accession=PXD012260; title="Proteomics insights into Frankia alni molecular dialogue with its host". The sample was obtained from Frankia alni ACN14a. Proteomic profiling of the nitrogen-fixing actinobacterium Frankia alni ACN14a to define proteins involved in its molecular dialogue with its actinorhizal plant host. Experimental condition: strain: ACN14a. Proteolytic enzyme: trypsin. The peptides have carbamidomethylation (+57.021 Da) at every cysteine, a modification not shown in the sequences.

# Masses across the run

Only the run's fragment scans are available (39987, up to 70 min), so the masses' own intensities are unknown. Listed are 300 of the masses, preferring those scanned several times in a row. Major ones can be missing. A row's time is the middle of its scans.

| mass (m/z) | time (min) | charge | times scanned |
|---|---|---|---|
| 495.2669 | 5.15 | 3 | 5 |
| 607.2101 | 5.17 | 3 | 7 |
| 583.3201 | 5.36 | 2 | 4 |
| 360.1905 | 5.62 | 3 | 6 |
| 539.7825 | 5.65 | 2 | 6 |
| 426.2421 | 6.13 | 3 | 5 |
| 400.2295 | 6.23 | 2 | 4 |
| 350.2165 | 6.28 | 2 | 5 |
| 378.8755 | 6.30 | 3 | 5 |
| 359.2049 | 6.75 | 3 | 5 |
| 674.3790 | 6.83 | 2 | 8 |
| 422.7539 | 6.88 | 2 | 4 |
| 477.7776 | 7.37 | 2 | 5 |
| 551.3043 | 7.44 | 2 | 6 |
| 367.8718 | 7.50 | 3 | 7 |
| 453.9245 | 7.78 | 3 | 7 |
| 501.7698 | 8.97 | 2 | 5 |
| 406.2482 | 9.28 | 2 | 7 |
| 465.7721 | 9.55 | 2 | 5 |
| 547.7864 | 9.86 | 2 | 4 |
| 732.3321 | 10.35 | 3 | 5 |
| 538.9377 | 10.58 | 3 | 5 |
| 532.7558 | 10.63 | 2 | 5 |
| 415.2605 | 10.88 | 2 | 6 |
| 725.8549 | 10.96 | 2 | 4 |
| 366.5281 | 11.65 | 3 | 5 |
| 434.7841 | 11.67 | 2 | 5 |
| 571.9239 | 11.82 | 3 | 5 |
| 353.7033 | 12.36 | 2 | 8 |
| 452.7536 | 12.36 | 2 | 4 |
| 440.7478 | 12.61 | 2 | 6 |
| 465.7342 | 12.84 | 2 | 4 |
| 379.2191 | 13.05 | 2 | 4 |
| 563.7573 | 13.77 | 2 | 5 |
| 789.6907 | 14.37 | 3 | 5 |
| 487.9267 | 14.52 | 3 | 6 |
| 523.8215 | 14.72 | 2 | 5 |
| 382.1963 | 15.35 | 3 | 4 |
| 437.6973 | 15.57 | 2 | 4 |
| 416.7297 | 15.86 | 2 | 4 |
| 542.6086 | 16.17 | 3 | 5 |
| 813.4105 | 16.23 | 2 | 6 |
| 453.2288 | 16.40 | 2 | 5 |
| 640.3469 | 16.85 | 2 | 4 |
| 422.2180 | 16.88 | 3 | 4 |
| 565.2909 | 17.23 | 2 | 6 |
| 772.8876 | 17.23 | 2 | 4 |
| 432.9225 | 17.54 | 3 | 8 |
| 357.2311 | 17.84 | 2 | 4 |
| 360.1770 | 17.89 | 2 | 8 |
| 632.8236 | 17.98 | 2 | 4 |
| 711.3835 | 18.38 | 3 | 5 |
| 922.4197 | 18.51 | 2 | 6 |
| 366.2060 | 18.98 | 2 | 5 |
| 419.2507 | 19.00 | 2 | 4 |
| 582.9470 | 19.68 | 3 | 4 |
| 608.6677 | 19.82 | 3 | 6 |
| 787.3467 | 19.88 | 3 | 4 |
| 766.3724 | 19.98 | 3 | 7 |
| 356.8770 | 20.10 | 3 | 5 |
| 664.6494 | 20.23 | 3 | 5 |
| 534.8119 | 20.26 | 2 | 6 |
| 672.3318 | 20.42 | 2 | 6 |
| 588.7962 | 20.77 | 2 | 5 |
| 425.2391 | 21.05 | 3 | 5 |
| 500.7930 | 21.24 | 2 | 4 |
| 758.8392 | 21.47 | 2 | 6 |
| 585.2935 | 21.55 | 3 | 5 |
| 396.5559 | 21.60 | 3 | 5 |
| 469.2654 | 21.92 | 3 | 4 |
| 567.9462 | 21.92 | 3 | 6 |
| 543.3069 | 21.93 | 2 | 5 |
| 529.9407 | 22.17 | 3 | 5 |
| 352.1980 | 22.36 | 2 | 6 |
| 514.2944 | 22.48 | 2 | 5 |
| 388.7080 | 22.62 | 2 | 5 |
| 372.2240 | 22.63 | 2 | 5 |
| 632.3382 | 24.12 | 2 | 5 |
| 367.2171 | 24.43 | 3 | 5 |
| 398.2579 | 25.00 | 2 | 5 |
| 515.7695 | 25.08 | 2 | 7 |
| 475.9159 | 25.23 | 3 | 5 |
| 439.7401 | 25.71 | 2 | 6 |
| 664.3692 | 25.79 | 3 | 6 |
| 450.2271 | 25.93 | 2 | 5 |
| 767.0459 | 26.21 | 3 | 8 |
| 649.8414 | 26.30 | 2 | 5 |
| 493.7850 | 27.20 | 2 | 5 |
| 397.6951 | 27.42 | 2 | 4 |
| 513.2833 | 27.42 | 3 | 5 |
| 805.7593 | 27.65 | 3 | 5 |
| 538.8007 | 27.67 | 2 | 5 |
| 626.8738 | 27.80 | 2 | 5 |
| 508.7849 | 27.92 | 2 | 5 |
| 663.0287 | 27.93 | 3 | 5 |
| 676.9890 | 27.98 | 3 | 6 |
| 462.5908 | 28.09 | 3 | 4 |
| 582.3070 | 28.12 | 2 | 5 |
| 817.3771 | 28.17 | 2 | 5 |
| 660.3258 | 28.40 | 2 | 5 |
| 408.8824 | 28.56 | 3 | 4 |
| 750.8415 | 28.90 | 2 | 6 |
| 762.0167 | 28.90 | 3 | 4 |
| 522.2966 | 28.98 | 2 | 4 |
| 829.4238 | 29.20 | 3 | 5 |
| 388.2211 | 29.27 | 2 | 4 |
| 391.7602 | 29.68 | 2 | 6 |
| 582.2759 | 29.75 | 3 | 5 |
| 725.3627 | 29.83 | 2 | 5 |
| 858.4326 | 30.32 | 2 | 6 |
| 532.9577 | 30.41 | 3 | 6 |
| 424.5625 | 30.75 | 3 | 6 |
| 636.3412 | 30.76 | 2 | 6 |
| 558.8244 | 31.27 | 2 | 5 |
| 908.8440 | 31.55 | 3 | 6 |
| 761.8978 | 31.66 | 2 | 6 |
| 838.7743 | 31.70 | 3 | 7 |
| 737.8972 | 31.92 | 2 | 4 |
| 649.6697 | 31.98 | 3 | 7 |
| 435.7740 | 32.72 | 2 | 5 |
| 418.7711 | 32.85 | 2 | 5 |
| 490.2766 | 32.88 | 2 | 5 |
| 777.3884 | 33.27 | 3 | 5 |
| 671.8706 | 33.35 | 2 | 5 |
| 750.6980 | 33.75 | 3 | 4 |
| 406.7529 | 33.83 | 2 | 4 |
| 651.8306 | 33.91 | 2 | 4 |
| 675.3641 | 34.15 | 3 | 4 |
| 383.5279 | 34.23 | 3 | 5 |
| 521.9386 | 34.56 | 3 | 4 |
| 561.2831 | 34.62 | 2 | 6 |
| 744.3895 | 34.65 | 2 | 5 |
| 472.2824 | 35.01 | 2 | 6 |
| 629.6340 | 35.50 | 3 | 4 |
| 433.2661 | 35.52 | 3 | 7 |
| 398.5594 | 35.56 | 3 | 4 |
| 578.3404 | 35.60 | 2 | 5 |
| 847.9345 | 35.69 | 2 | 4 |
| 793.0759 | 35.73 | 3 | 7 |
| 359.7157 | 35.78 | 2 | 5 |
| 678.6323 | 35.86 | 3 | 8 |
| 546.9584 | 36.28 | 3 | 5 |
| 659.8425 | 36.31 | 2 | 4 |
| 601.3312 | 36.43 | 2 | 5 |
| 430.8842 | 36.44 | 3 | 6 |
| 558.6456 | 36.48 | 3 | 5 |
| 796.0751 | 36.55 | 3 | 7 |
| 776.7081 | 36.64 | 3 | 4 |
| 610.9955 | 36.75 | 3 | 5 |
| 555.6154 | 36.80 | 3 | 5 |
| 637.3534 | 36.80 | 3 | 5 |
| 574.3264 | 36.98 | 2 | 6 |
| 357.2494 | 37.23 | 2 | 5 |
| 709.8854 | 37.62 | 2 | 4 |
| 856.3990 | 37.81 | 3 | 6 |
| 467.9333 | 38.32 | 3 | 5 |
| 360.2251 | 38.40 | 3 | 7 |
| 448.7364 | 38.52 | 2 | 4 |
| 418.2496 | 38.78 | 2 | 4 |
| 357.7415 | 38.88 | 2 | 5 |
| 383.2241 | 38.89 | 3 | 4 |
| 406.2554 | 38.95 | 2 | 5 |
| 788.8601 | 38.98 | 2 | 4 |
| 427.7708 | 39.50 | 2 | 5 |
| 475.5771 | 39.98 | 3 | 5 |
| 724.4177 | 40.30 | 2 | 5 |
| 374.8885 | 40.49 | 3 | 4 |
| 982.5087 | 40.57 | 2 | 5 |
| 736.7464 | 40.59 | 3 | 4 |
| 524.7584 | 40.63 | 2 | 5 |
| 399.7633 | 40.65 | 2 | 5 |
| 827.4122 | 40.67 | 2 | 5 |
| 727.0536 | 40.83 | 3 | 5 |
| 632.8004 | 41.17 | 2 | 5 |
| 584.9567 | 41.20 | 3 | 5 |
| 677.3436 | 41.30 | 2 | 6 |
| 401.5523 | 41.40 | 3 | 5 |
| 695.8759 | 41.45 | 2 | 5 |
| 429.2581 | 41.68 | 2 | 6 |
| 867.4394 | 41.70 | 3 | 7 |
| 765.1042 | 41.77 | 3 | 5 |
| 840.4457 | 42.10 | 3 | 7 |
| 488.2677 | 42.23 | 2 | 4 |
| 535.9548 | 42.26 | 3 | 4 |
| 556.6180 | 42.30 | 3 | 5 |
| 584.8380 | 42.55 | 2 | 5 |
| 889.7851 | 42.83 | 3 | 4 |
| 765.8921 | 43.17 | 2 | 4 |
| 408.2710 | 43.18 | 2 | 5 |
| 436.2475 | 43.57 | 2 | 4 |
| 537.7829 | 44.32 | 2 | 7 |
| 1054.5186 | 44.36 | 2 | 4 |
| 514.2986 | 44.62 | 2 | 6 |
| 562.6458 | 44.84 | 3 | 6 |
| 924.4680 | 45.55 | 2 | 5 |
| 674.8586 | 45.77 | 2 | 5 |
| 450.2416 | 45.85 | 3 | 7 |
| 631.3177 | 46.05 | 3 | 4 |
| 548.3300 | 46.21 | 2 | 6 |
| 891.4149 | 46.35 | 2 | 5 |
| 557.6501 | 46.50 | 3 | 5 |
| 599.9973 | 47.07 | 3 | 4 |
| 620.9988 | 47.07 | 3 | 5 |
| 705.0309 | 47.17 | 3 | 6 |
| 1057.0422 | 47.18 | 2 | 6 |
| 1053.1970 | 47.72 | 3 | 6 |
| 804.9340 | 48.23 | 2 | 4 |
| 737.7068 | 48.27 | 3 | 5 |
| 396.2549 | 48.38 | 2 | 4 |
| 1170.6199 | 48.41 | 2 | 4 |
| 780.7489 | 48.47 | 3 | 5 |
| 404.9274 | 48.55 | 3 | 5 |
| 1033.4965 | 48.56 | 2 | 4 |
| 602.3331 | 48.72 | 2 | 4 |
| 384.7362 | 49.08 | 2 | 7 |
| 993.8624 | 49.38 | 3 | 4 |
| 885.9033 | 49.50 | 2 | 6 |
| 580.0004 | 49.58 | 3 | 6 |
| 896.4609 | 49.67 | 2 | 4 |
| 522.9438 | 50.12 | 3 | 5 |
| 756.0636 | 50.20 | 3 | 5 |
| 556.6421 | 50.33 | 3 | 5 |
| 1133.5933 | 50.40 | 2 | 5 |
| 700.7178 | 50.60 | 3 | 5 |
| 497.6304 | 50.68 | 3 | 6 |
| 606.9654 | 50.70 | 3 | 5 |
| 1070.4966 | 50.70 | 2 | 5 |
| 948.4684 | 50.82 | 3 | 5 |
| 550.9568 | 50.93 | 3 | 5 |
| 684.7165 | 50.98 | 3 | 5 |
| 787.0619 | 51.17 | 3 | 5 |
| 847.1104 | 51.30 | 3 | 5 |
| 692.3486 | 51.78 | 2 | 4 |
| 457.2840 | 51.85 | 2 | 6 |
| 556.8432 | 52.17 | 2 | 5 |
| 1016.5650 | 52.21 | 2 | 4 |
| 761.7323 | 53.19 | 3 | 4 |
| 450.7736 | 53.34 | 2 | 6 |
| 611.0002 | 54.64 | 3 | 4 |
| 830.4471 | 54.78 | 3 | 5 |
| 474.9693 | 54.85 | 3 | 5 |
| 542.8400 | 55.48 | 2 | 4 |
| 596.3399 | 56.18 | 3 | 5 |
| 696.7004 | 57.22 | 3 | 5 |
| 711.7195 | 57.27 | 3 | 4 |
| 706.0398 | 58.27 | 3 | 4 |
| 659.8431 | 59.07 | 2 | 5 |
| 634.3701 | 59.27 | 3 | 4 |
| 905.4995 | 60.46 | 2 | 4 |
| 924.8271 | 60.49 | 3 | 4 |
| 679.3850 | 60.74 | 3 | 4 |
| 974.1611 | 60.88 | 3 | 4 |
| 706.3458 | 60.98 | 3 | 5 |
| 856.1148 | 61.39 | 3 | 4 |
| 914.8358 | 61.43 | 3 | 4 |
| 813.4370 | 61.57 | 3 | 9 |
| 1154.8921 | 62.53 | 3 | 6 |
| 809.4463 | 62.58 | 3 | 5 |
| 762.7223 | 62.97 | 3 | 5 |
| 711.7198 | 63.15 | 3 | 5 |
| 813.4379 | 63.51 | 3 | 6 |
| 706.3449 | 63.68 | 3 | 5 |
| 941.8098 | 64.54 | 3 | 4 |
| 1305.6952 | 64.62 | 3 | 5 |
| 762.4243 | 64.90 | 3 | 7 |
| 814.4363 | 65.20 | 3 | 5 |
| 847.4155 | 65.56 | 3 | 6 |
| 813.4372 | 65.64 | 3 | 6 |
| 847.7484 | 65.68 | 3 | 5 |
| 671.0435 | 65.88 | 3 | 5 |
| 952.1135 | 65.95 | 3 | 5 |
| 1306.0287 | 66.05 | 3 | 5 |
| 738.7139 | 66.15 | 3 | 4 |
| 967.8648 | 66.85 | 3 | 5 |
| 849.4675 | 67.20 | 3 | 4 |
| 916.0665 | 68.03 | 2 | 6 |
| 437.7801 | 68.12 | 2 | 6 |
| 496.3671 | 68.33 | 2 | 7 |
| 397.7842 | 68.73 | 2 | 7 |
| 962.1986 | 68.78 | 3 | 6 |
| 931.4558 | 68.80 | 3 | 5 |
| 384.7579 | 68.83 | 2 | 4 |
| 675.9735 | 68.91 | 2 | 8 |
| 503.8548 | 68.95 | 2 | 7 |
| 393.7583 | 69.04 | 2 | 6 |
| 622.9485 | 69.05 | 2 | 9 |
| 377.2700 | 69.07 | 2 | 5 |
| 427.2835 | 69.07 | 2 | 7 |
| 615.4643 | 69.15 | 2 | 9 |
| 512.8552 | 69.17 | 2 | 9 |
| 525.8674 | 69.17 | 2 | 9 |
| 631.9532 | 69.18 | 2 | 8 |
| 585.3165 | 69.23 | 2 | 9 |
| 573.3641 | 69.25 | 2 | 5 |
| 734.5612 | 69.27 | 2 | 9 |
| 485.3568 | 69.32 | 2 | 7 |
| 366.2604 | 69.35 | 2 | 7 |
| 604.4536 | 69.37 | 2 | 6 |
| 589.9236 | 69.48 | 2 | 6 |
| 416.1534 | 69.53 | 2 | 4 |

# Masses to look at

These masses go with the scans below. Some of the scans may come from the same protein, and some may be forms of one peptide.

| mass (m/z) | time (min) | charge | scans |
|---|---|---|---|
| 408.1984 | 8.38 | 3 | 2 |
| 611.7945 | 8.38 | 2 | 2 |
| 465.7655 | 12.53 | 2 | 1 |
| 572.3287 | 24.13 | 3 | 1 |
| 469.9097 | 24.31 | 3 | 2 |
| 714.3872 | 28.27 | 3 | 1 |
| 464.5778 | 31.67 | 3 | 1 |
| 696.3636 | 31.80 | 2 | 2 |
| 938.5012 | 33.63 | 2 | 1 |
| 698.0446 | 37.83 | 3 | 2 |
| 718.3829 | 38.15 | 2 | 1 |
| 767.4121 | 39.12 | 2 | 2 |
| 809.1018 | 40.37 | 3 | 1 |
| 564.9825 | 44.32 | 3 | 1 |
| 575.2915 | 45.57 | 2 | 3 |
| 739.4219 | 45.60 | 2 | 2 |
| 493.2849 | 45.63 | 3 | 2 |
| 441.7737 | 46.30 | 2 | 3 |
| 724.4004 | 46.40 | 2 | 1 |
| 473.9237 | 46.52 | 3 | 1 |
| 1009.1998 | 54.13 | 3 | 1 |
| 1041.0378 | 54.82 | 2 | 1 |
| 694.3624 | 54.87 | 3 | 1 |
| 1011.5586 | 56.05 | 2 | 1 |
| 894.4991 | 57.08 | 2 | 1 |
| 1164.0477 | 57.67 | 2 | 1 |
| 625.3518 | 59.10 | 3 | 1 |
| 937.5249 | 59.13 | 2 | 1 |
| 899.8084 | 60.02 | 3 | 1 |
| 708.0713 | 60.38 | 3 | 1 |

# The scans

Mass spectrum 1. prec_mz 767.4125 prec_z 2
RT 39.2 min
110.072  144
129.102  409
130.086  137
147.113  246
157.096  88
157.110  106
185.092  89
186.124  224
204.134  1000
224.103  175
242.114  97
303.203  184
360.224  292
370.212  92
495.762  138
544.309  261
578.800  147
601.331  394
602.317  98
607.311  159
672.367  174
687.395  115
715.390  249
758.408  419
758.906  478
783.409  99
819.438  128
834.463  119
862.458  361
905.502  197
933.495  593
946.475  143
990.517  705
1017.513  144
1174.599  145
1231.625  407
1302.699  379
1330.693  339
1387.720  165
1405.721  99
Peak identities:
147.113 → y1+ +K
204.134 → y2+ +G
303.203 → y3+ +V
360.224 → y4+ +G
544.309 → y6+ +PS
601.331 → y7+ +G
672.367 → y8+ +A
819.438 → y9+ +F
715.390 → b7+
862.458 → b8+ +F
933.495 → b9+ +A
990.517 → b10+ +G
495.762 → b10++
1174.599 → b12+ +PS
1231.625 → b13+ +G
1330.693 → b14+ +V
1387.720 → b15+ +G
129.102 → y1-H2O+
130.086 → y1-NH3+
186.124 → y2-H2O+
578.800 → b12-H2O++
607.311 → b13-H2O++
687.395 → a7+
834.463 → a8+
905.502 → a9+
1302.699 → a14+
758.408 → precursor-H2O++
758.906 → precursor-NH3++
157.096 → int(GV)
185.092 → int(PS)
224.103 → int(GPS-H2O)
242.114 → int(GPS)
Top hit: RPGGSFIFAGPSGVGK (0.99)

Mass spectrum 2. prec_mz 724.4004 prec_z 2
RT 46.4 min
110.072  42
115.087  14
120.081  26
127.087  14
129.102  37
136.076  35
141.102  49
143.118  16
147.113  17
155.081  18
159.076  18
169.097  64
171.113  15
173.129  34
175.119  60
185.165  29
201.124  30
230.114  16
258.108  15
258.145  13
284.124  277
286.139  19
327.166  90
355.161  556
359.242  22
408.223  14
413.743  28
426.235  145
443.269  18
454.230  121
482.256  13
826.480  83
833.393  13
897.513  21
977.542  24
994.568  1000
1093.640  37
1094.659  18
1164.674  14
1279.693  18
Peak identities:
175.119 → y1+ +R
359.242 → y3+ +AL
826.480 → y8+
413.743 → y8++
897.513 → y9+ +A
994.568 → y10+ +P
1093.640 → y11+ +V
1164.674 → y12+ +A
1279.693 → y13+ +D
169.097 → b2+ +PA
284.124 → b3+ +D
355.161 → b4+ +A
454.230 → b5+ +V
977.542 → y10-NH3+
141.102 → a2+
327.166 → a4+
426.235 → a5+
127.087 → int(PG-CO)
143.118 → int(AV-CO)
155.081 → int(PG)
171.113 → int(AV)
258.108 → int(ADA)
286.139 → int(DAV)
Top hit: PADAVPAPGAIEALR (0.99)

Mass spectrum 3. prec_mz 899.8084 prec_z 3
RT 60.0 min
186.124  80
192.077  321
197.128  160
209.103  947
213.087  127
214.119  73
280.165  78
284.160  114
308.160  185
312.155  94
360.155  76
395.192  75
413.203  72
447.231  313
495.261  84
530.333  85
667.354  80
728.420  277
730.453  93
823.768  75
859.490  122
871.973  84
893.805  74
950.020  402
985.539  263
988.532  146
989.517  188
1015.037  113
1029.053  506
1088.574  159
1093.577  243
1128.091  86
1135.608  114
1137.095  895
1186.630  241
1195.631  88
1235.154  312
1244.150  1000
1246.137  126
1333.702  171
Peak identities:
447.231 → y4+
989.517 → y9+
495.261 → y9++
1015.037 → y18++
1088.574 → y19++ +F
1195.631 → y21++ +DV
1244.150 → y22++ +P
209.103 → b2+ +AH
1186.630 → y21-H2O++
1235.154 → y22-H2O++
312.155 → int(PDV)
Top hit: AHPDVFNTLLQILEDGRLTDSQGR selected as M+2 (0.90)

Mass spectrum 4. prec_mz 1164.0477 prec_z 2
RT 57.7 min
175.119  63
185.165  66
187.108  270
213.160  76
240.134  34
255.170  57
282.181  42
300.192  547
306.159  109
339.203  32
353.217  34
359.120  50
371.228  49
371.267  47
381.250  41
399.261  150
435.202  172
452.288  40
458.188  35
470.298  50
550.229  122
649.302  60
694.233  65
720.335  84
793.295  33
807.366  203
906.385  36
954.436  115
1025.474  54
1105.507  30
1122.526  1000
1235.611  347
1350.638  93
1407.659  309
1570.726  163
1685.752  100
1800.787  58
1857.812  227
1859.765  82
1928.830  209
Peak identities:
175.119 → y1+ +R
306.159 → y2+ +M
435.202 → y3+ +E
550.229 → y4+ +D
649.302 → y5+ +V
720.335 → y6+ +A
807.366 → y7+ +S
954.436 → y8+ +F
1025.474 → y9+ +A
1122.526 → y10+ +P
1235.611 → y11+ +L
1350.638 → y12+ +D
1407.659 → y13+ +G
1570.726 → y14+ +Y
1685.752 → y15+ +D
1800.787 → y16+ +D
1857.812 → y17+ +G
1928.830 → y18+ +A
187.108 → b2+ +SV
300.192 → b3+ +L
399.261 → b4+ +V
470.298 → b5+ +A
1105.507 → y10-NH3+
282.181 → b3-H2O+
381.250 → b4-H2O+
452.288 → b5-H2O+
371.267 → a4+
185.165 → int(VL-CO)
213.160 → int(VL)
359.120 → int(AGDD)
Top hit: SVLVAGDDYGDLPAFSAVDEMR (0.99)

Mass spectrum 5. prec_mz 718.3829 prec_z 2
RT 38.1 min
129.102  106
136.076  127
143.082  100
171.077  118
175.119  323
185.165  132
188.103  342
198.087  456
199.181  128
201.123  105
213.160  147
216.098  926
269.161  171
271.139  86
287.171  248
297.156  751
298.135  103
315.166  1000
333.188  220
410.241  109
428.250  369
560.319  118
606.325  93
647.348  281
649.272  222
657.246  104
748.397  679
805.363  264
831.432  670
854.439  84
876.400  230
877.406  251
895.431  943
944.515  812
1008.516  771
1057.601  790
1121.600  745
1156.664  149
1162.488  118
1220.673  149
Peak identities:
175.119 → y1+ +R
333.188 → y3+ +GT
560.319 → y5+ +NL
647.348 → y6+ +S
748.397 → y7+ +T
895.431 → y8+ +M[Oxidation]
1008.516 → y9+ +I
1121.600 → y10+ +L
1220.673 → y11+ +V
216.098 → b2+ +NT
315.166 → b3+ +V
428.250 → b4+ +L
831.432 → y8-CH4SO+
944.515 → y9-CH4SO+
1057.601 → y10-CH4SO+
1156.664 → y11-CH4SO+
198.087 → b2-H2O+
297.156 → b3-H2O+
410.241 → b4-H2O+
188.103 → a2+
287.171 → a3+
185.165 → int(VL-CO)
201.123 → int(TV)
213.160 → int(VL)
Top hit: NTVLIM[Oxidation]TSNLGTR (0.99)

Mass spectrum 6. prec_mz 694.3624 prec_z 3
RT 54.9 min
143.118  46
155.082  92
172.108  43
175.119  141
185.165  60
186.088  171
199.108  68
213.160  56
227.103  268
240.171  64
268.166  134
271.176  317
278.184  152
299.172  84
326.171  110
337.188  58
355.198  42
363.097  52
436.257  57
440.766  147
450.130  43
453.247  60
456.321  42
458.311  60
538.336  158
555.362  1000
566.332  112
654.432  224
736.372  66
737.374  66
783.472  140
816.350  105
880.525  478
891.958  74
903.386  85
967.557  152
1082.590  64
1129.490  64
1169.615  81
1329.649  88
Peak identities:
175.119 → y1+ +R
458.311 → y4+ +AVL
555.362 → y5+ +P
278.184 → y5++
654.432 → y6+ +V
783.472 → y7+ +E
880.525 → y8+ +P
440.766 → y8++
967.557 → y9+ +S
1082.590 → y10+ +D
1169.615 → y11+ +S
1329.649 → y12+ +C
891.958 → y17++
186.088 → b3+ +AGG
299.172 → b4+ +L
453.247 → b6+ +PG
566.332 → b7+ +I
271.176 → y2-NH3+
538.336 → y5-NH3+
155.082 → int(PG)
185.165 → int(VL-CO)
199.108 → int(PE-CO)
213.160 → int(VL)
227.103 → int(PE)
268.166 → int(GLP)
326.171 → int(PEV)
355.198 → int(PGIS)
363.097 → int(CSD)
450.130 → int(CSDS)
Top hit: AGGLPGISVCSDSPEVPAVLR (0.99)

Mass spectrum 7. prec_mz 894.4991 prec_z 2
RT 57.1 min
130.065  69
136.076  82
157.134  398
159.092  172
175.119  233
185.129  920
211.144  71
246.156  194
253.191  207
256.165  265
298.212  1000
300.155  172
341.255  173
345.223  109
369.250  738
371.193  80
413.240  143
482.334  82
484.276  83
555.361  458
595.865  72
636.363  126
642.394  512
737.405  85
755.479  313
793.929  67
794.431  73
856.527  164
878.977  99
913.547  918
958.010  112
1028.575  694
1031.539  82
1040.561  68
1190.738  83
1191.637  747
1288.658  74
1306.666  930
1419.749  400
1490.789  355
Peak identities:
175.119 → y1+ +R
246.156 → y2+ +A
345.223 → y3+ +V
555.361 → y5+ +PI
642.394 → y6+ +S
755.479 → y7+ +L
856.527 → y8+ +T
913.547 → y9+ +G
1028.575 → y10+ +D
1191.637 → y11+ +Y
1306.666 → y12+ +D
1419.749 → y13+ +L
1490.789 → y14+ +A
185.129 → b2+ +AL
298.212 → b3+ +I
369.250 → b4+ +A
482.334 → b5+ +L
1288.658 → y12-H2O+
793.929 → y15-NH3++
157.134 → a2+
341.255 → a4+
211.144 → int(PI)
300.155 → int(ALD)
413.240 → int(IALD)
136.076 → immonium Y
794.431 → y15-NH3++ isotope
Top hit: ALIALDYDGTLSPIVAR (0.99)

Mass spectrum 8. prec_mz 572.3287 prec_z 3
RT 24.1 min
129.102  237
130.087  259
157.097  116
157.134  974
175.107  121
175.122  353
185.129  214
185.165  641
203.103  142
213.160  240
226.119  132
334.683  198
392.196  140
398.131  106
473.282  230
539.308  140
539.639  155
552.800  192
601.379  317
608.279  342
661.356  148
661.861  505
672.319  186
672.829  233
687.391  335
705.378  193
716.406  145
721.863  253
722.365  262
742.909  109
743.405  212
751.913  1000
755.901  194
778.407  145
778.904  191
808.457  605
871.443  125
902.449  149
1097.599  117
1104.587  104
Peak identities:
175.122 → y1+ +R
473.282 → y5+
601.379 → y6+ +K
716.406 → y7+ +D
1104.587 → y11+
552.800 → y11++
687.391 → y13++ +LR
751.913 → y14++ +E
808.457 → y15++ +L
539.308 → y15+++
213.160 → b2+ +VL
742.909 → y14-H2O++
743.405 → y14-NH3++
185.165 → a2+
157.134 → int(AL-CO)
185.129 → int(AL)
539.639 → y15+++ isotope
Top hit: VLELRPPGHDKGGALR (0.99)

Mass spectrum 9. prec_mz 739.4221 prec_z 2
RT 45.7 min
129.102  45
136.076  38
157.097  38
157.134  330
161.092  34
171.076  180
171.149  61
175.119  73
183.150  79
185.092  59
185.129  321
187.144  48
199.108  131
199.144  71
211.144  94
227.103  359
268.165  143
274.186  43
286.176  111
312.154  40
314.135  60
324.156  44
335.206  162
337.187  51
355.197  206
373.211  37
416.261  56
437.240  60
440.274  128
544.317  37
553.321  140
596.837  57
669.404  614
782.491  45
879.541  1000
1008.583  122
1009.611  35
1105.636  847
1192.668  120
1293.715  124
Peak identities:
175.119 → y1+ +R
274.186 → y2+ +V
416.261 → y4+ +AA
669.404 → y7+ +PGV
335.206 → y7++
782.491 → y8+ +L
879.541 → y9+ +P
440.274 → y9++
1008.583 → y10+ +E
1105.636 → y11+ +P
553.321 → y11++
1192.668 → y12+ +S
596.837 → y12++
1293.715 → y13+ +T
185.129 → b2+ +AI
286.176 → b3+ +T
373.211 → b4+ +S
544.317 → y11-H2O++
268.165 → b3-H2O+
355.197 → b4-H2O+
157.134 → a2+
129.102 → int(GV-CO)
157.097 → int(GV)
183.150 → int(PL-CO)
185.092 → int(SP)
199.108 → int(PE-CO)
211.144 → int(PL)
227.103 → int(PE)
314.135 → int(SPE)
324.156 → int(PEP)
437.240 → int(PEPL)
Top hit: AITSPEPLPGVAAVR (0.99)

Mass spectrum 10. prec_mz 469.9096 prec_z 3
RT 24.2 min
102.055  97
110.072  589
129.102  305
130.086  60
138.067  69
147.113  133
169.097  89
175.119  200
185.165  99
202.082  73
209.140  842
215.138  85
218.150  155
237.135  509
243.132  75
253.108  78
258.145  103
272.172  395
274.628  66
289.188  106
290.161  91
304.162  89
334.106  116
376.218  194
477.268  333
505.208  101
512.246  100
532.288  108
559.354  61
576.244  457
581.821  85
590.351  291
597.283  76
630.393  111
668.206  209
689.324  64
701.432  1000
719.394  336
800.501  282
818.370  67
Peak identities:
147.113 → y1+ +K
218.150 → y2+ +A
289.188 → y3+ +A
376.218 → y4+ +S
477.268 → y5+ +T
590.351 → y6+ +L
719.394 → y7+ +E
505.208 → b4+
253.108 → b4++
576.244 → b5+ +A
689.324 → b6+ +L
818.370 → b7+ +E
129.102 → y1-H2O+
130.086 → y1-NH3+
512.246 → b5-CH4SO+
334.106 → int(DM[Oxidation]A)
102.055 → immonium E
Top hit: NKDM[Oxidation]ALELTSAAK (0.99)

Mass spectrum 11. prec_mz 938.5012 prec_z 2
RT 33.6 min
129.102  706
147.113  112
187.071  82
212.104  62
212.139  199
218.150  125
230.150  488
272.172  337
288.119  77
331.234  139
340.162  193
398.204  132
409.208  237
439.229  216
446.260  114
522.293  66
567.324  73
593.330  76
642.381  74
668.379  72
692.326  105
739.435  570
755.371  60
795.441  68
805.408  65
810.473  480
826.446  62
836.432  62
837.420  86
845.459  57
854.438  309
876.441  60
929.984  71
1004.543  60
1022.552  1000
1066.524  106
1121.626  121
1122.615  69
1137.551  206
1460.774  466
Peak identities:
147.113 → y1+ +K
218.150 → y2+ +A
331.234 → y3+ +L
446.260 → y4+ +D
642.381 → y6+ +PV
739.435 → y7+ +P
810.473 → y8+ +A
1022.552 → y10+ +PD
1121.626 → y11+ +V
1460.774 → y14+ +PNQ
845.459 → y16++ +TK
187.071 → b2+ +GE
288.119 → b3+ +T
755.371 → b7+
854.438 → b8+ +V
1066.524 → b10+ +PD
1137.551 → b11+ +A
129.102 → y1-H2O+
1004.543 → y10-H2O+
398.204 → b4-H2O+
836.432 → b8-H2O+
826.446 → a8+
929.984 → precursor-NH3++
212.104 → int(PN)
212.139 → int(TK-H2O)
230.150 → int(TK)
340.162 → int(PNQ)
409.208 → int(PPVD)
439.229 → int(PNQV)
522.293 → int(PPVDL)
593.330 → int(PPVDLA)
Top hit: GETKPNQVPDAPPVDLAK (0.90)

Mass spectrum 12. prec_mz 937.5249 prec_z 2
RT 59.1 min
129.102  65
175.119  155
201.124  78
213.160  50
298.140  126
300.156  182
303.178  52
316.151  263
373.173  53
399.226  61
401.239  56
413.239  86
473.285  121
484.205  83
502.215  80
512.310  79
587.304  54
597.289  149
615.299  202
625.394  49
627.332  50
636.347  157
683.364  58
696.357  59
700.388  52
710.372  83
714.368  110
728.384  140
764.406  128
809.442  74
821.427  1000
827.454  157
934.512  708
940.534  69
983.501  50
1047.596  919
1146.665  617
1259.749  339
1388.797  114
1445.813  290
Peak identities:
175.119 → y1+ +R
303.178 → y2+ +Q
473.285 → y4+ +GL
636.347 → y5+ +Y
764.406 → y6+ +Q
821.427 → y7+ +G
934.512 → y8+ +L
1047.596 → y9+ +I
1146.665 → y10+ +V
1259.749 → y11+ +L
1388.797 → y12+ +E
1445.813 → y13+ +G
201.124 → b2+ +LS
316.151 → b3+ +D
615.299 → b6+ +LGE
728.384 → b7+ +L
827.454 → b8+ +V
940.534 → b9+ +I
298.140 → b3-H2O+
597.289 → b6-H2O+
710.372 → b7-H2O+
809.442 → b8-H2O+
587.304 → a6+
700.388 → a7+
213.160 → int(LV)
300.156 → int(LGE)
373.173 → int(SDLG)
399.226 → int(GELV)
413.239 → int(LGEL)
Top hit: LSDLGELVILGQYGLQR (0.99)

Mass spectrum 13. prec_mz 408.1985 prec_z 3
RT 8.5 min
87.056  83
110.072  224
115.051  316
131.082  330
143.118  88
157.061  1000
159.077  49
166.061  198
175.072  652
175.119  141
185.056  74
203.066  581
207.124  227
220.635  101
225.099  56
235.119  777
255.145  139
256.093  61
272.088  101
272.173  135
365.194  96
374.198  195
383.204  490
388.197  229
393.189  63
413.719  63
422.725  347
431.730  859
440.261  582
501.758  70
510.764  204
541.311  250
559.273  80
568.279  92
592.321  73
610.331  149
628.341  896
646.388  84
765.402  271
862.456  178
Peak identities:
175.119 → y1+ +R
272.173 → y2+ +P
440.261 → y4+ +PA
220.635 → y4++
541.311 → y5+ +T
628.341 → y6+ +S
765.402 → y7+ +H
383.204 → y7++
862.456 → y8+ +P
431.730 → y8++
510.764 → y10++ +SA
568.279 → y11++ +D
203.066 → b2+ +SD
255.145 → y2-NH3+
610.331 → y6-H2O+
374.198 → y7-H2O++
422.725 → y8-H2O++
501.758 → y10-H2O++
559.273 → y11-H2O++
185.056 → b2-H2O+
272.088 → b3-H2O+
175.072 → a2+
131.082 → int(SA-CO)
159.077 → int(SA)
207.124 → int(PH-CO)
225.099 → int(HS)
235.119 → int(PH)
393.189 → int(SAPH)
110.072 → immonium H
Top hit: SDSAPHSTPAPR (0.99)

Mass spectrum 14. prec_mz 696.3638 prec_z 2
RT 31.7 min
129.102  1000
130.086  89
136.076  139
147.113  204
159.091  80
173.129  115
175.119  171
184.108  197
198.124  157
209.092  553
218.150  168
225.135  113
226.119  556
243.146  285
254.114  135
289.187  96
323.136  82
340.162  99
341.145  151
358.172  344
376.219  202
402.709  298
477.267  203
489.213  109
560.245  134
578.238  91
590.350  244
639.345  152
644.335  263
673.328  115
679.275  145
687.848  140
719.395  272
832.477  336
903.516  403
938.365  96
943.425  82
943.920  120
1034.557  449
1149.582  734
Against scan 10, this peptide measures about 15.99 Da lighter. Recurring here: scan 10's y1+, y2+, y3+, y4+, y5+, y6+ and y7+. Moved by the same mass: scan 10's b4+ to 489.213, b5+ to 560.245, b6+ to 673.328.
Peak identities:
147.113 → y1+ +K
218.150 → y2+ +A
289.187 → y3+ +A
376.219 → y4+ +S
477.267 → y5+ +T
590.350 → y6+ +L
719.395 → y7+ +E
832.477 → y8+ +L
903.516 → y9+ +A
1034.557 → y10+ +M
1149.582 → y11+ +D
639.345 → y12++ +K
243.146 → b2+ +NK
358.172 → b3+ +D
489.213 → b4+ +M
560.245 → b5+ +A
673.328 → b6+ +L
129.102 → y1-H2O+
130.086 → y1-NH3+
225.135 → b2-H2O+
226.119 → b2-NH3+
340.162 → b3-H2O+
341.145 → b3-NH3+
687.848 → precursor-NH3++
Top hit: NKDMALELTSAAK (0.99)

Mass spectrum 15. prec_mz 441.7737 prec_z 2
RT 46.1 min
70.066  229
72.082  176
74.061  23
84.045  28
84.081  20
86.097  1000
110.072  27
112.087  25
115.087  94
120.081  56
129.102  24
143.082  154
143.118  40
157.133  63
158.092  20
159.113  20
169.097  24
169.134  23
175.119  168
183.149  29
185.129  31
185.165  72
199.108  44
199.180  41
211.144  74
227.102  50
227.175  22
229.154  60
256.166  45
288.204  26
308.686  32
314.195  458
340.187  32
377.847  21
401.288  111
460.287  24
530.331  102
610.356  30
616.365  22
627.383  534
Peak identities:
175.119 → y1+ +R
288.204 → y2+ +L
401.288 → y3+ +L
530.331 → y4+ +E
627.383 → y5+ +P
314.195 → y5++
143.082 → b2+ +AA
256.166 → b3+ +L
158.092 → y1-NH3+
610.356 → y5-NH3+
115.087 → a2+
157.133 → int(AL-CO)
183.149 → int(LP-CO)
185.129 → int(AL)
199.108 → int(PE-CO)
199.180 → int(LL-CO)
211.144 → int(LP)
227.102 → int(PE)
227.175 → int(LL)
340.187 → int(LPE)
70.066 → immonium P
84.045 → immonium E-H2O
86.097 → immonium L/I
112.087 → immonium R-NH3
Top hit: AALPELLR (0.99)

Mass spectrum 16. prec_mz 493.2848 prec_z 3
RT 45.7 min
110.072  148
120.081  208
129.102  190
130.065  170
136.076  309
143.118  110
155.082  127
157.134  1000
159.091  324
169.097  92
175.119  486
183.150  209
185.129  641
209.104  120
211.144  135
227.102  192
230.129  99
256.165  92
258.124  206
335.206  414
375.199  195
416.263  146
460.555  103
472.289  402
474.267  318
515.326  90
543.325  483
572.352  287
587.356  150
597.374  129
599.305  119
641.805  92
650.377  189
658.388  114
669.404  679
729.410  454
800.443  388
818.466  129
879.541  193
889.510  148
Same neutral mass as scan 9, at another charge and at about the same time. Recurring here: that scan's b2+, y1+, y4+, y7+, y7++ and y9+.
Peak identities:
175.119 → y1+ +R
416.263 → y4+ +AAV
515.326 → y5+ +V
572.352 → y6+ +G
669.404 → y7+ +P
335.206 → y7++
879.541 → y9+ +PL
185.129 → b2+ +AI
599.305 → b6+
157.134 → a2+
155.082 → int(PG)
183.150 → int(PL-CO)
211.144 → int(PL)
227.102 → int(PE)
Top hit: AITSPEPLPGVAAVR (0.99)

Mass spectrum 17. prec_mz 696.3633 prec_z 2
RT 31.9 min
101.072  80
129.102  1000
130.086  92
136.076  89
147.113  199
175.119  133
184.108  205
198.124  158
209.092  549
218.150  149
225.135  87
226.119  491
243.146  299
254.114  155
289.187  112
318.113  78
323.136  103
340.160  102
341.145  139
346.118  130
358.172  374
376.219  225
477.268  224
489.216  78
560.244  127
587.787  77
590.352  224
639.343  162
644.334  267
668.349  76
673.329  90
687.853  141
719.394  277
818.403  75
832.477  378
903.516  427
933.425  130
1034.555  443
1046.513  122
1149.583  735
The same precursor as scan 14 and at about the same time. Shared peaks include scan 14's y5+, y6+, y7+, y8+, y9+, y10+, y11+ and y12++.
Peak identities:
147.113 → y1+ +K
218.150 → y2+ +A
289.187 → y3+ +A
376.219 → y4+ +S
477.268 → y5+ +T
590.352 → y6+ +L
719.394 → y7+ +E
832.477 → y8+ +L
903.516 → y9+ +A
1034.555 → y10+ +M
1149.583 → y11+ +D
639.343 → y12++ +K
243.146 → b2+ +NK
358.172 → b3+ +D
489.216 → b4+ +M
560.244 → b5+ +A
673.329 → b6+ +L
587.787 → b11++
129.102 → y1-H2O+
130.086 → y1-NH3+
225.135 → b2-H2O+
226.119 → b2-NH3+
340.160 → b3-H2O+
341.145 → b3-NH3+
687.853 → precursor-NH3++
318.113 → int(DMA)
Top hit: NKDMALELTSAAK (0.99)

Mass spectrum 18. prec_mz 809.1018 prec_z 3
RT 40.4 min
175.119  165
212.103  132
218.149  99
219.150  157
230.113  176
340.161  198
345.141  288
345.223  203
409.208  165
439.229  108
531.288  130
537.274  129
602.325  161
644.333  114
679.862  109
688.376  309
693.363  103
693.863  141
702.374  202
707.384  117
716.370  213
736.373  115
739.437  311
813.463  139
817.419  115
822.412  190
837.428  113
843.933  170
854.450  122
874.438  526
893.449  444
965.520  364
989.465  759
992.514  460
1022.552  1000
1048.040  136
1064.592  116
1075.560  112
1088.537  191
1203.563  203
Against scan 11, the neutral mass is about 549.30 Da heavier. The peaks in common include scan 11's y2+, y7+ and y10+. Shifted by that mass: that scan's b2+ to 736.373 (b6+ here), b3+ to 837.428 (b7+ here).
Peak identities:
218.149 → y2+ +AK
739.437 → y7+
1022.552 → y10+ +PDA
736.373 → b6+
837.428 → b7+ +T
965.520 → b8+ +K
702.374 → b12++
843.933 → b15++ +PDA
1048.040 → b19++
644.333 → b11-NH3++
693.363 → b12-H2O++
693.863 → b12-NH3++
219.150 → a2+
340.161 → int(PNQ)
409.208 → int(PPVD)
439.229 → int(PNQV)
Top hit: FVFRGETKPNQVPDAPPVDLAK (0.90)
Probably co-isolated: SLQHAGIDAVTQDVDGTNAADVAR, 3+, precursor 808.73. Ions: y1+ 175.119, y3+ 345.223, y5+ 531.288, b5+ 537.274, y6+ 602.325, b7+ 707.384, y7+ 716.370, y8+ 817.419, b8+ 822.412, y9+ 874.438, b9+ 893.449, y10+ 989.465, b10+ 992.514, y11+ 1088.537, y12+ 1203.563

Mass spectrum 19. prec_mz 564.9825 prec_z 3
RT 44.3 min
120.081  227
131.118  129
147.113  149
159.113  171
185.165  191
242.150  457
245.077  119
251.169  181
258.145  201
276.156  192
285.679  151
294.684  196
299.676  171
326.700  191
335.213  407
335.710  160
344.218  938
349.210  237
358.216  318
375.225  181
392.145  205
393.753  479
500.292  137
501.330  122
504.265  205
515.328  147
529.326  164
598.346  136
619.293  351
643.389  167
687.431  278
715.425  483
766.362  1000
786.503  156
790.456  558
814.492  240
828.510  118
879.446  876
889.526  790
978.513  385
Peak identities:
147.113 → y1+ +K
276.156 → y2+ +E
375.225 → y3+ +V
504.265 → y4+ +E
619.293 → y5+ +D
766.362 → y6+ +F
879.446 → y7+ +L
978.513 → y8+ +V
529.326 → b4+
715.425 → b6+ +SV
358.216 → b6++
814.492 → b7+ +V
258.145 → y2-H2O+
598.346 → b5-H2O+
299.676 → b5-H2O++
349.210 → b6-H2O++
501.330 → a4+
687.431 → a6+
786.503 → a7+
245.077 → int(DE)
392.145 → int(FDE)
120.081 → immonium F
Top hit: RKPFSVVLFDEVEK (0.99)
Probably co-isolated: IQVFQGAVIR, 2+, precursor 565.84. Ions: b2+ 242.150, y5+ 515.328, y6+ 643.389, y7+ 790.456, y8+ 889.526

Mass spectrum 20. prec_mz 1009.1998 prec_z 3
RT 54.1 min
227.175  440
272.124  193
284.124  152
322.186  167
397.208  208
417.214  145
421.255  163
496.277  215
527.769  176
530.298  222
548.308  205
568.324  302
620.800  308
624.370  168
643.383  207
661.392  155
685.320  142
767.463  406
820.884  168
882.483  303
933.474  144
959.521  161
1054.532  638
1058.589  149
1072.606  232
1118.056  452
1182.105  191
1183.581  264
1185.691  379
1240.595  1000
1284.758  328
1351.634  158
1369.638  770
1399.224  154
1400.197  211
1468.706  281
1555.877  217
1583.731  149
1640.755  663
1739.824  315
Peak identities:
322.186 → y2+ +FR
421.255 → y3+ +V
568.324 → y4+ +F
767.463 → y6+ +AK
882.483 → y7+ +D
1054.532 → y9+ +GD
527.769 → y9++
1183.581 → y10+ +E
1240.595 → y11+ +G
620.800 → y11++
1369.638 → y12+ +E
685.320 → y12++
1468.706 → y13+ +V
1583.731 → y14+ +D
1640.755 → y15+ +G
820.884 → y15++
1739.824 → y16+ +V
1118.056 → y21++
1182.105 → y22++ +K
227.175 → b2+ +IL
548.308 → b5+ +YGT
661.392 → b6+ +L
1072.606 → b10+
1185.691 → b11+ +I
1284.758 → b12+ +V
1555.877 → b15+ +VGD
1351.634 → y12-H2O+
530.298 → b5-H2O+
643.383 → b6-H2O+
272.124 → int(VGD)
284.124 → int(PGE)
397.208 → int(PGEI)
496.277 → int(PGEIV)
Top hit: ILYGTLKPGEIVVGDVEGEGDDAKFVFR selected as M+2 (0.99)

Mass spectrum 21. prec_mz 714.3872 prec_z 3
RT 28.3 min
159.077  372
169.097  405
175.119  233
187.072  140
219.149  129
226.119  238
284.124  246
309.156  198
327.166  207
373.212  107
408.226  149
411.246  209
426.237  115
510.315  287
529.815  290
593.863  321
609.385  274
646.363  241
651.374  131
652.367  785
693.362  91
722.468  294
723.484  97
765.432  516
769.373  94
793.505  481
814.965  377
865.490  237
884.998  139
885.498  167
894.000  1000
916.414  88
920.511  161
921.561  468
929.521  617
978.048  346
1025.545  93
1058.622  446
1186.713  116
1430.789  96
Peak identities:
175.119 → y1+ +R
411.246 → y3+ +HV
510.315 → y4+ +V
609.385 → y5+ +V
722.468 → y6+ +L
793.505 → y7+ +A
921.561 → y8+ +Q
1058.622 → y9+ +H
529.815 → y9++
1186.713 → y10+ +K
593.863 → y10++
651.374 → y11++ +D
1430.789 → y12+ +E
765.432 → y13++ +V
814.965 → y14++ +V
865.490 → y15++ +T
894.000 → y16++ +G
929.521 → y17++ +A
978.048 → y18++ +P
652.367 → y18+++
187.072 → b2+ +DA
284.124 → b3+ +P
884.998 → y16-H2O++
920.511 → y17-H2O++
693.362 → b8-H2O+
159.077 → a2+
169.097 → int(AP)
226.119 → int(PAG)
327.166 → int(PAGT)
426.237 → int(PAGTV)
885.498 → y16-H2O++ isotope
Top hit: DAPAGTVVEDKHQALVVHVR (0.99)

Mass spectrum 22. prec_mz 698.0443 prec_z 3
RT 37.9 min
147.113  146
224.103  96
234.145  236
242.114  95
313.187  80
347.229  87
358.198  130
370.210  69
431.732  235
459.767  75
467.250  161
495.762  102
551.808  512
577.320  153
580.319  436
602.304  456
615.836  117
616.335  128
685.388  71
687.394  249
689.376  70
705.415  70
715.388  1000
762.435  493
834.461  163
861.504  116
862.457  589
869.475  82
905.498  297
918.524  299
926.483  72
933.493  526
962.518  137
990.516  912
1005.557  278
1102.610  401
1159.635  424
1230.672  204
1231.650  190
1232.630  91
Compared with scan 1, this peptide measures about 558.30 Da heavier. The peaks in common include scan 1's b7+, b8+, b9+, b10+, b10++ and y1+. Shifted by that mass: scan 1's y2+ to 762.435 (y7+ here), y3+ to 861.504 (y8+ here), y4+ to 918.524 (y9+ here), y6+ to 1102.610 (y11+ here), y7+ to 1159.635 (y12+ here).
Peak identities:
147.113 → y1+ +K
234.145 → y2+ +S
347.229 → y3+ +L
577.320 → y5+ +TE
705.415 → y6+ +K
762.435 → y7+ +G
861.504 → y8+ +V
918.524 → y9+ +G
459.767 → y9++
1005.557 → y10+ +S
1102.610 → y11+ +P
551.808 → y11++
1159.635 → y12+ +G
580.319 → y12++
1230.672 → y13+ +A
615.836 → y13++
689.376 → y14++ +F
602.304 → b6+
715.388 → b7+ +I
358.198 → b7++
862.457 → b8+ +F
431.732 → b8++
933.493 → b9+ +A
467.250 → b9++
990.516 → b10+ +G
495.762 → b10++
687.394 → a7+
834.461 → a8+
905.498 → a9+
962.518 → a10+
224.103 → int(GPS-H2O)
242.114 → int(GPS)
616.335 → y13++ isotope
Top hit: RPGGSFIFAGPSGVGKTELSK (0.99)

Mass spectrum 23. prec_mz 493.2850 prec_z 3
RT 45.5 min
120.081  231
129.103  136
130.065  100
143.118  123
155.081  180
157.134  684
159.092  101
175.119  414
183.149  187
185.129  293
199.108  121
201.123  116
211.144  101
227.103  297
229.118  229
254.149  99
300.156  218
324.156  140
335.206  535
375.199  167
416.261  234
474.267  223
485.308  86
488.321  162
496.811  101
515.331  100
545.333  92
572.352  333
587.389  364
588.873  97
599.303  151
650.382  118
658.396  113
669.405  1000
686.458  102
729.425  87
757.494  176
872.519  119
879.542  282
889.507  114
Same precursor as scan 16 and at about the same time. The peaks in common include that scan's b6+, y1+, y4+, y5+, y6+, y7+, y7++ and y9+.
Peak identities:
175.119 → y1+ +R
416.261 → y4+ +AAV
515.331 → y5+ +V
572.352 → y6+ +G
669.405 → y7+ +P
335.206 → y7++
879.542 → y9+ +PL
185.129 → b2+ +AI
599.303 → b6+
157.134 → a2+
155.081 → int(PG)
183.149 → int(PL-CO)
199.108 → int(PE-CO)
211.144 → int(PL)
227.103 → int(PE)
254.149 → int(PGV)
324.156 → int(PEP)
Top hit: AITSPEPLPGVAAVR (0.99)
Probably co-isolated: LDAVVVTLR, 2+, precursor 493.30. Ions: b2+ 229.118, b3+ 300.156, y4+ 488.321, y5+ 587.389, y6+ 686.458, y7+ 757.494, y8+ 872.519

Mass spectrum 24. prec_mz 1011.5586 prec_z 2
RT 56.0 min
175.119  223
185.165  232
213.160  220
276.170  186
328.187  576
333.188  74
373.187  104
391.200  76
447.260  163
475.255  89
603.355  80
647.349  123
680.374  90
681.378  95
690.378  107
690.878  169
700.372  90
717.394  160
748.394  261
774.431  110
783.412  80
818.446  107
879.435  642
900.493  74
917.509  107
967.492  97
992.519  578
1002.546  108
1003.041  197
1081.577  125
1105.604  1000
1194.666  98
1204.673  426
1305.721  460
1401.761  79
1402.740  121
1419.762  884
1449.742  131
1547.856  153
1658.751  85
Against scan 5, this peptide measures about 586.35 Da heavier. The peaks in common include that scan's y1+, y3+, y6+ and y7+.
Peak identities:
175.119 → y1+ +R
276.170 → y2+ +T
333.188 → y3+ +G
647.349 → y6+ +SNL
748.394 → y7+ +T
879.435 → y8+ +M
992.519 → y9+ +I
1105.604 → y10+ +L
1204.673 → y11+ +V
1305.721 → y12+ +T
1419.762 → y13+ +N
1547.856 → y14+ +K
774.431 → y14++
213.160 → b2+ +LV
328.187 → b3+ +D
475.255 → b4+ +F
603.355 → b5+ +K
717.394 → b6+ +N
818.446 → b7+ +T
917.509 → b8+ +V
1401.761 → y13-H2O+
1402.740 → y13-NH3+
700.372 → b6-NH3+
185.165 → a2+
447.260 → a4+
1002.546 → precursor-H2O++
1003.041 → precursor-NH3++
391.200 → int(DFK)
Top hit: LVDFKNTVLIMTSNLGTR (0.99)

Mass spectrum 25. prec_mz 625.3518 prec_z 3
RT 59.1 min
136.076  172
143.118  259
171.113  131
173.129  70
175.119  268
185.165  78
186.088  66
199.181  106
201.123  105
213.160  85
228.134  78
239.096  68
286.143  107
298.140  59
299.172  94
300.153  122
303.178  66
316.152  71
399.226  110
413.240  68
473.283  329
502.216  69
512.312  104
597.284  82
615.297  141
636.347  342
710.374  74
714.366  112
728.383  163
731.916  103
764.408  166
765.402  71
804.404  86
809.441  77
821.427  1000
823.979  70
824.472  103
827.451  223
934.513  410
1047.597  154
Same neutral mass as scan 12, in a different charge state and at about the same time. Recurring here: scan 12's y1+, y2+, y4+, y5+, y6+, y7+, y8+ and y9+.
Peak identities:
175.119 → y1+ +R
303.178 → y2+ +Q
473.283 → y4+ +GL
636.347 → y5+ +Y
764.408 → y6+ +Q
821.427 → y7+ +G
934.513 → y8+ +L
1047.597 → y9+ +I
201.123 → b2+ +LS
316.152 → b3+ +D
615.297 → b6+ +LGE
728.383 → b7+ +L
827.451 → b8+ +V
804.404 → y7-NH3+
298.140 → b3-H2O+
597.284 → b6-H2O+
710.374 → b7-H2O+
809.441 → b8-H2O+
173.129 → a2+
143.118 → int(LG-CO)
171.113 → int(LG)
185.165 → int(LV-CO)
186.088 → int(GQ)
213.160 → int(LV)
299.172 → int(LGQ)
300.153 → int(LGE)
399.226 → int(GELV)
413.240 → int(LGEL)
136.076 → immonium Y
Top hit: LSDLGELVILGQYGLQR (0.99)

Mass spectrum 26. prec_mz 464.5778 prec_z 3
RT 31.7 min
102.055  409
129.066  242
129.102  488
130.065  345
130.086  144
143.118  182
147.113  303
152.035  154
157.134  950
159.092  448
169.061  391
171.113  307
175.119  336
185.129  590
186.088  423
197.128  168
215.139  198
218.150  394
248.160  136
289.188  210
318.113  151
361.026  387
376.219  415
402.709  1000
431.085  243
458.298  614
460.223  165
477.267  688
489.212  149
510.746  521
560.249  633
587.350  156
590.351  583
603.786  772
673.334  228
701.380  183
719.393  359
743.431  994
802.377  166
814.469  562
Same neutral mass as scan 17, at another charge and at about the same time. Recurring here: scan 17's b6+, y1+, y2+, y3+, y4+, y5+, y6+ and y7+.
Peak identities:
147.113 → y1+ +K
218.150 → y2+ +A
289.188 → y3+ +A
376.219 → y4+ +S
477.267 → y5+ +T
590.351 → y6+ +L
719.393 → y7+ +E
489.212 → b4+
560.249 → b5+ +A
673.334 → b6+ +L
802.377 → b7+ +E
129.102 → y1-H2O+
130.086 → y1-NH3+
701.380 → y7-H2O+
814.469 → y8-H2O+
318.113 → int(DMA)
102.055 → immonium E
Top hit: NKDMALELTSAAK (0.99)

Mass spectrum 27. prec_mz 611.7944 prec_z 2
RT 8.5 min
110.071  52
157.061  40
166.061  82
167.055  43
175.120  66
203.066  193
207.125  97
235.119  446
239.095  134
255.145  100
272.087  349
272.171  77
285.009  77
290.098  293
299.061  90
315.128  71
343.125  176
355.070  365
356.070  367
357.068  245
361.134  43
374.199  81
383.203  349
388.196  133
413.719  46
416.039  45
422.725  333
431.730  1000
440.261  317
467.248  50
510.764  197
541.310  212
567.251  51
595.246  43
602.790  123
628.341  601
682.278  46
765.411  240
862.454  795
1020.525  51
The same neutral mass as scan 13, at another charge and at about the same time. Shared peaks include that scan's y2+, y4+, y5+, y6+, y7++, y8+, y8++ and y10++.
Peak identities:
175.120 → y1+ +R
272.171 → y2+ +P
440.261 → y4+ +PA
541.310 → y5+ +T
628.341 → y6+ +S
383.203 → y7++ +H
862.454 → y8+ +P
431.730 → y8++
467.248 → y9++ +A
1020.525 → y10+ +S
510.764 → y10++
203.066 → b2+ +SD
290.098 → b3+ +S
361.134 → b4+ +A
595.246 → b6+ +PH
682.278 → b7+ +S
255.145 → y2-NH3+
374.199 → y7-H2O++
422.725 → y8-H2O++
272.087 → b3-H2O+
343.125 → b4-H2O+
567.251 → a6+
602.790 → precursor-H2O++
207.125 → int(PH-CO)
235.119 → int(PH)
110.071 → immonium H
Top hit: SDSAPHSTPAPR (0.99)

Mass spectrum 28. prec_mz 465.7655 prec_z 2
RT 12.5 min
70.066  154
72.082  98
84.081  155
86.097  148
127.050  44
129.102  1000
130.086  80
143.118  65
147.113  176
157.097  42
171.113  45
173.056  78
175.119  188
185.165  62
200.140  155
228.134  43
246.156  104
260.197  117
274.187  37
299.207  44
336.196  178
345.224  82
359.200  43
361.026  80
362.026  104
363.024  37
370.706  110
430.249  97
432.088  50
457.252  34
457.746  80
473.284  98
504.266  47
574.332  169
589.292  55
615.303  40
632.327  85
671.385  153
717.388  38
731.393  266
Peak identities:
147.113 → y1+ +K
260.197 → y2+ +L
504.266 → y4+ +DE
632.327 → y5+ +Q
731.393 → y6+ +V
430.249 → y7++ +K
200.140 → b2+ +AK
299.207 → b3+ +V
129.102 → y1-H2O+
130.086 → y1-NH3+
615.303 → y5-NH3+
457.252 → precursor-NH3++
72.082 → immonium V
84.081 → immonium K-NH3
86.097 → immonium L/I
Top hit: AKVQDELK (0.99)
Probably co-isolated: GDSPTQAVR, 2+, precursor 465.74. Ions: b2+ 173.056, y1+ 175.119, y2+ 274.187, y3+ 345.224, y4+ 473.284, y5+ 574.332, y6+ 671.385

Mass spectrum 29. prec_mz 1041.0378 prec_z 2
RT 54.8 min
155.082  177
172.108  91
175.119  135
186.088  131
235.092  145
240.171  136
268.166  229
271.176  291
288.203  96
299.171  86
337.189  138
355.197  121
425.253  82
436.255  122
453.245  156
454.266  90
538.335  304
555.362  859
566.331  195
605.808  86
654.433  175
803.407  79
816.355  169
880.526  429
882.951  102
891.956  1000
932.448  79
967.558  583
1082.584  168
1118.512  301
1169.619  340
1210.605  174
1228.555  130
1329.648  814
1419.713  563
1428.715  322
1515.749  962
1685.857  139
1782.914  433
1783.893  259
The same neutral mass as scan 6, in a different charge state and at about the same time. Shared peaks include scan 6's y5+, y6+, y8+, y9+, y10+, y11+, y12+ and y17++.
Peak identities:
175.119 → y1+ +R
288.203 → y2+ +L
555.362 → y5+ +PAV
654.433 → y6+ +V
880.526 → y8+ +PE
967.558 → y9+ +S
1082.584 → y10+ +D
1169.619 → y11+ +S
1329.648 → y12+ +C
1428.715 → y13+ +V
1515.749 → y14+ +S
1685.857 → y16+ +GI
1782.914 → y17+ +P
891.956 → y17++
186.088 → b3+ +AGG
299.171 → b4+ +L
453.245 → b6+ +PG
566.331 → b7+ +I
271.176 → y2-NH3+
538.335 → y5-NH3+
882.951 → y17-H2O++
425.253 → a6+
155.082 → int(PG)
268.166 → int(GLP)
355.197 → int(PGIS)
454.266 → int(PGISV)
Top hit: AGGLPGISVCSDSPEVPAVLR (0.99)

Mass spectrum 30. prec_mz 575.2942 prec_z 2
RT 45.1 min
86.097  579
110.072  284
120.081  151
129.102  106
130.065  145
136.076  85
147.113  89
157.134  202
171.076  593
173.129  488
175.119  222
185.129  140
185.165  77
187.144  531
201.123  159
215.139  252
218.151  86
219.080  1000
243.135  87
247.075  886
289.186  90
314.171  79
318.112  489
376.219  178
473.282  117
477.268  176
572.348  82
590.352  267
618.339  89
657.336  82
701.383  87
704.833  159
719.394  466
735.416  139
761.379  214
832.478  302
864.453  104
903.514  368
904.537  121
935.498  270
Against scan 26, this peptide measures about 242.14 Da lighter. Recurring here: that scan's y1+, y2+, y3+, y4+, y5+, y6+ and y7+. Moved by the same mass: that scan's b4+ to 247.075 (b2+ here), b5+ to 318.112 (b3+ here).
Peak identities:
147.113 → y1+ +K
218.151 → y2+ +A
289.186 → y3+ +A
376.219 → y4+ +S
477.268 → y5+ +T
590.352 → y6+ +L
719.394 → y7+ +E
832.478 → y8+ +L
903.514 → y9+ +A
247.075 → b2+ +DM
318.112 → b3+ +A
129.102 → y1-H2O+
201.123 → y2-NH3+
701.383 → y7-H2O+
219.080 → a2+
157.134 → int(AL-CO)
185.129 → int(AL)
243.135 → int(LE)
314.171 → int(ALE)
86.097 → immonium L/I
Top hit: DMALELTSAAK (0.99)
Probably co-isolated: TLAEYVGQLR, 2+, precursor 575.32. Ions: y1+ 175.119, b2+ 215.139, y4+ 473.282, y5+ 572.348, y6+ 735.416, y7+ 864.453, y8+ 935.498

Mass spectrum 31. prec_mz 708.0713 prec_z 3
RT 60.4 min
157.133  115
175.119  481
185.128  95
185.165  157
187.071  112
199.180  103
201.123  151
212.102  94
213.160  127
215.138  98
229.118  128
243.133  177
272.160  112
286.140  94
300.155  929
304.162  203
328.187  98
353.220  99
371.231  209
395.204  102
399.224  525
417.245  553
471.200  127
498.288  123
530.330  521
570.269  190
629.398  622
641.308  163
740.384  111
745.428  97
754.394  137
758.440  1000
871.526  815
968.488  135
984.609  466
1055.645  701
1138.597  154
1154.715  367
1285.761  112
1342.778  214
Peak identities:
175.119 → y1+ +R
304.162 → y2+ +E
417.245 → y3+ +I
530.330 → y4+ +L
629.398 → y5+ +V
758.440 → y6+ +E
871.526 → y7+ +L
984.609 → y8+ +L
1055.645 → y9+ +A
1154.715 → y10+ +V
1285.761 → y11+ +M
1342.778 → y12+ +G
187.071 → b2+ +AD
300.155 → b3+ +L
399.224 → b4+ +V
498.288 → b5+ +V
968.488 → b11+
1138.597 → b13+ +VA
272.160 → a3+
371.231 → a4+
157.133 → int(AL-CO)
185.128 → int(AL)
185.165 → int(LV-CO)
201.123 → int(DL-CO)
212.102 → int(GGP)
213.160 → int(LV)
215.138 → int(LE-CO)
229.118 → int(DL)
243.133 → int(LE)
328.187 → int(DLV)
Top hit: ADLVVGGPAGMVALLEVLIER (0.99)

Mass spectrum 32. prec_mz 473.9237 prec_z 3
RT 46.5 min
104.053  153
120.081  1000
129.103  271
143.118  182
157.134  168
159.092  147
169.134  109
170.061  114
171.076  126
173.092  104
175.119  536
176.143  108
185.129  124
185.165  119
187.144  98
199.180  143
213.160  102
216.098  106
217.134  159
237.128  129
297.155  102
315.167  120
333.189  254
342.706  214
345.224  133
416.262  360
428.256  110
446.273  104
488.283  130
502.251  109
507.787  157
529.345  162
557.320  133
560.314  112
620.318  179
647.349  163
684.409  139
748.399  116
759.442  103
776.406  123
Compared with scan 5, the neutral mass is about 16.00 Da lighter. Shared peaks include that scan's b2+, b3+, b4+, y1+, y3+, y5+, y6+ and y7+.
Peak identities:
175.119 → y1+ +R
333.189 → y3+ +GT
446.273 → y4+ +L
560.314 → y5+ +N
647.349 → y6+ +S
748.399 → y7+ +T
216.098 → b2+ +NT
315.167 → b3+ +V
428.256 → b4+ +L
297.155 → b3-H2O+
104.053 → immonium M
Top hit: NTVLIMTSNLGTR (0.99)

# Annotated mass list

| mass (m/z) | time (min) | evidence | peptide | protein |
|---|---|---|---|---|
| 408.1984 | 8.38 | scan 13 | SDSAPHSTPAPR | otsB |
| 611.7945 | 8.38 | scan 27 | SDSAPHSTPAPR | otsB |
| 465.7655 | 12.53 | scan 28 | AKVQDELK | clpB |
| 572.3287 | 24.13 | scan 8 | VLELRPPGHDKGGALR | otsB |
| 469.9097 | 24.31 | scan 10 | NKDM[Oxidation]ALELTSAAK | clpB |
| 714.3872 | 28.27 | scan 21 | DAPAGTVVEDKHQALVVHVR | otsB |
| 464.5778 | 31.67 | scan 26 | NKDMALELTSAAK | clpB |
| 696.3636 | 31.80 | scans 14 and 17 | NKDMALELTSAAK | clpB |
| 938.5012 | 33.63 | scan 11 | GETKPNQVPDAPPVDLAK | clpB |
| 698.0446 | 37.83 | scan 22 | RPGGSFIFAGPSGVGKTELSK | clpB |
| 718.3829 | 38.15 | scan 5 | NTVLIM[Oxidation]TSNLGTR | clpB |
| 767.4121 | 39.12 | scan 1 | RPGGSFIFAGPSGVGK | clpB |
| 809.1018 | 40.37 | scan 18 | FVFRGETKPNQVPDAPPVDLAK | clpB |
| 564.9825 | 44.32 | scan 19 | RKPFSVVLFDEVEK | clpB |
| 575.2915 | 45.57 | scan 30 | DMALELTSAAK | clpB |
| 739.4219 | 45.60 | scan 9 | AITSPEPLPGVAAVR | otsB |
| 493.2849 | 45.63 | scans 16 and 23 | AITSPEPLPGVAAVR | otsB |
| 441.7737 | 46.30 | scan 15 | AALPELLR | otsB |
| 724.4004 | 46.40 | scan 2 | PADAVPAPGAIEALR | otsB |
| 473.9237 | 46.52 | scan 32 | NTVLIMTSNLGTR | clpB |
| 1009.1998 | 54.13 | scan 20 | ILYGTLKPGEIVVGDVEGEGDDAKFVFR selected as M+2 | clpB |
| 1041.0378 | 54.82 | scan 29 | AGGLPGISVCSDSPEVPAVLR | otsB |
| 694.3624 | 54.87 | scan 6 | AGGLPGISVCSDSPEVPAVLR | otsB |
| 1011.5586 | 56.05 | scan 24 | LVDFKNTVLIMTSNLGTR | clpB |
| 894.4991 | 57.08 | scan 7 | ALIALDYDGTLSPIVAR | otsB |
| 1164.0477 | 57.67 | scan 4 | SVLVAGDDYGDLPAFSAVDEMR | otsB |
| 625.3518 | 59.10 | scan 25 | LSDLGELVILGQYGLQR | otsB |
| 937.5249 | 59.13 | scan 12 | LSDLGELVILGQYGLQR | otsB |
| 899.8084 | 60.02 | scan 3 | AHPDVFNTLLQILEDGRLTDSQGR selected as M+2 | clpB |
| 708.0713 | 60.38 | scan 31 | ADLVVGGPAGMVALLEVLIER | otsB |

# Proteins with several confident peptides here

- Scans 1, 3, 5, 10, 11, 14, 17, 18, 19, 20, 22, 24, 26, 28, 30 and 32: 12 peptides of ATP-dependent protease, Hsp 100, part of multi-chaperone system with DnaK, DnaJ, and GrpE (clpB, Q0RB85). These scans cover residues 541-561, 613-668, 692-699, 741-753 and 786-831 of its 834 residues.
- Scans 2, 4, 6, 7, 8, 9, 12, 13, 15, 16, 21, 23, 25, 27, 29 and 31: 11 peptides of Trehalose 6-phosphate phosphatase (otsB, Q0RB68). These scans cover residues 2-13, 31-62, 91-107, 114-156, 189-204, 214-256 and 259-279 of its 282 residues.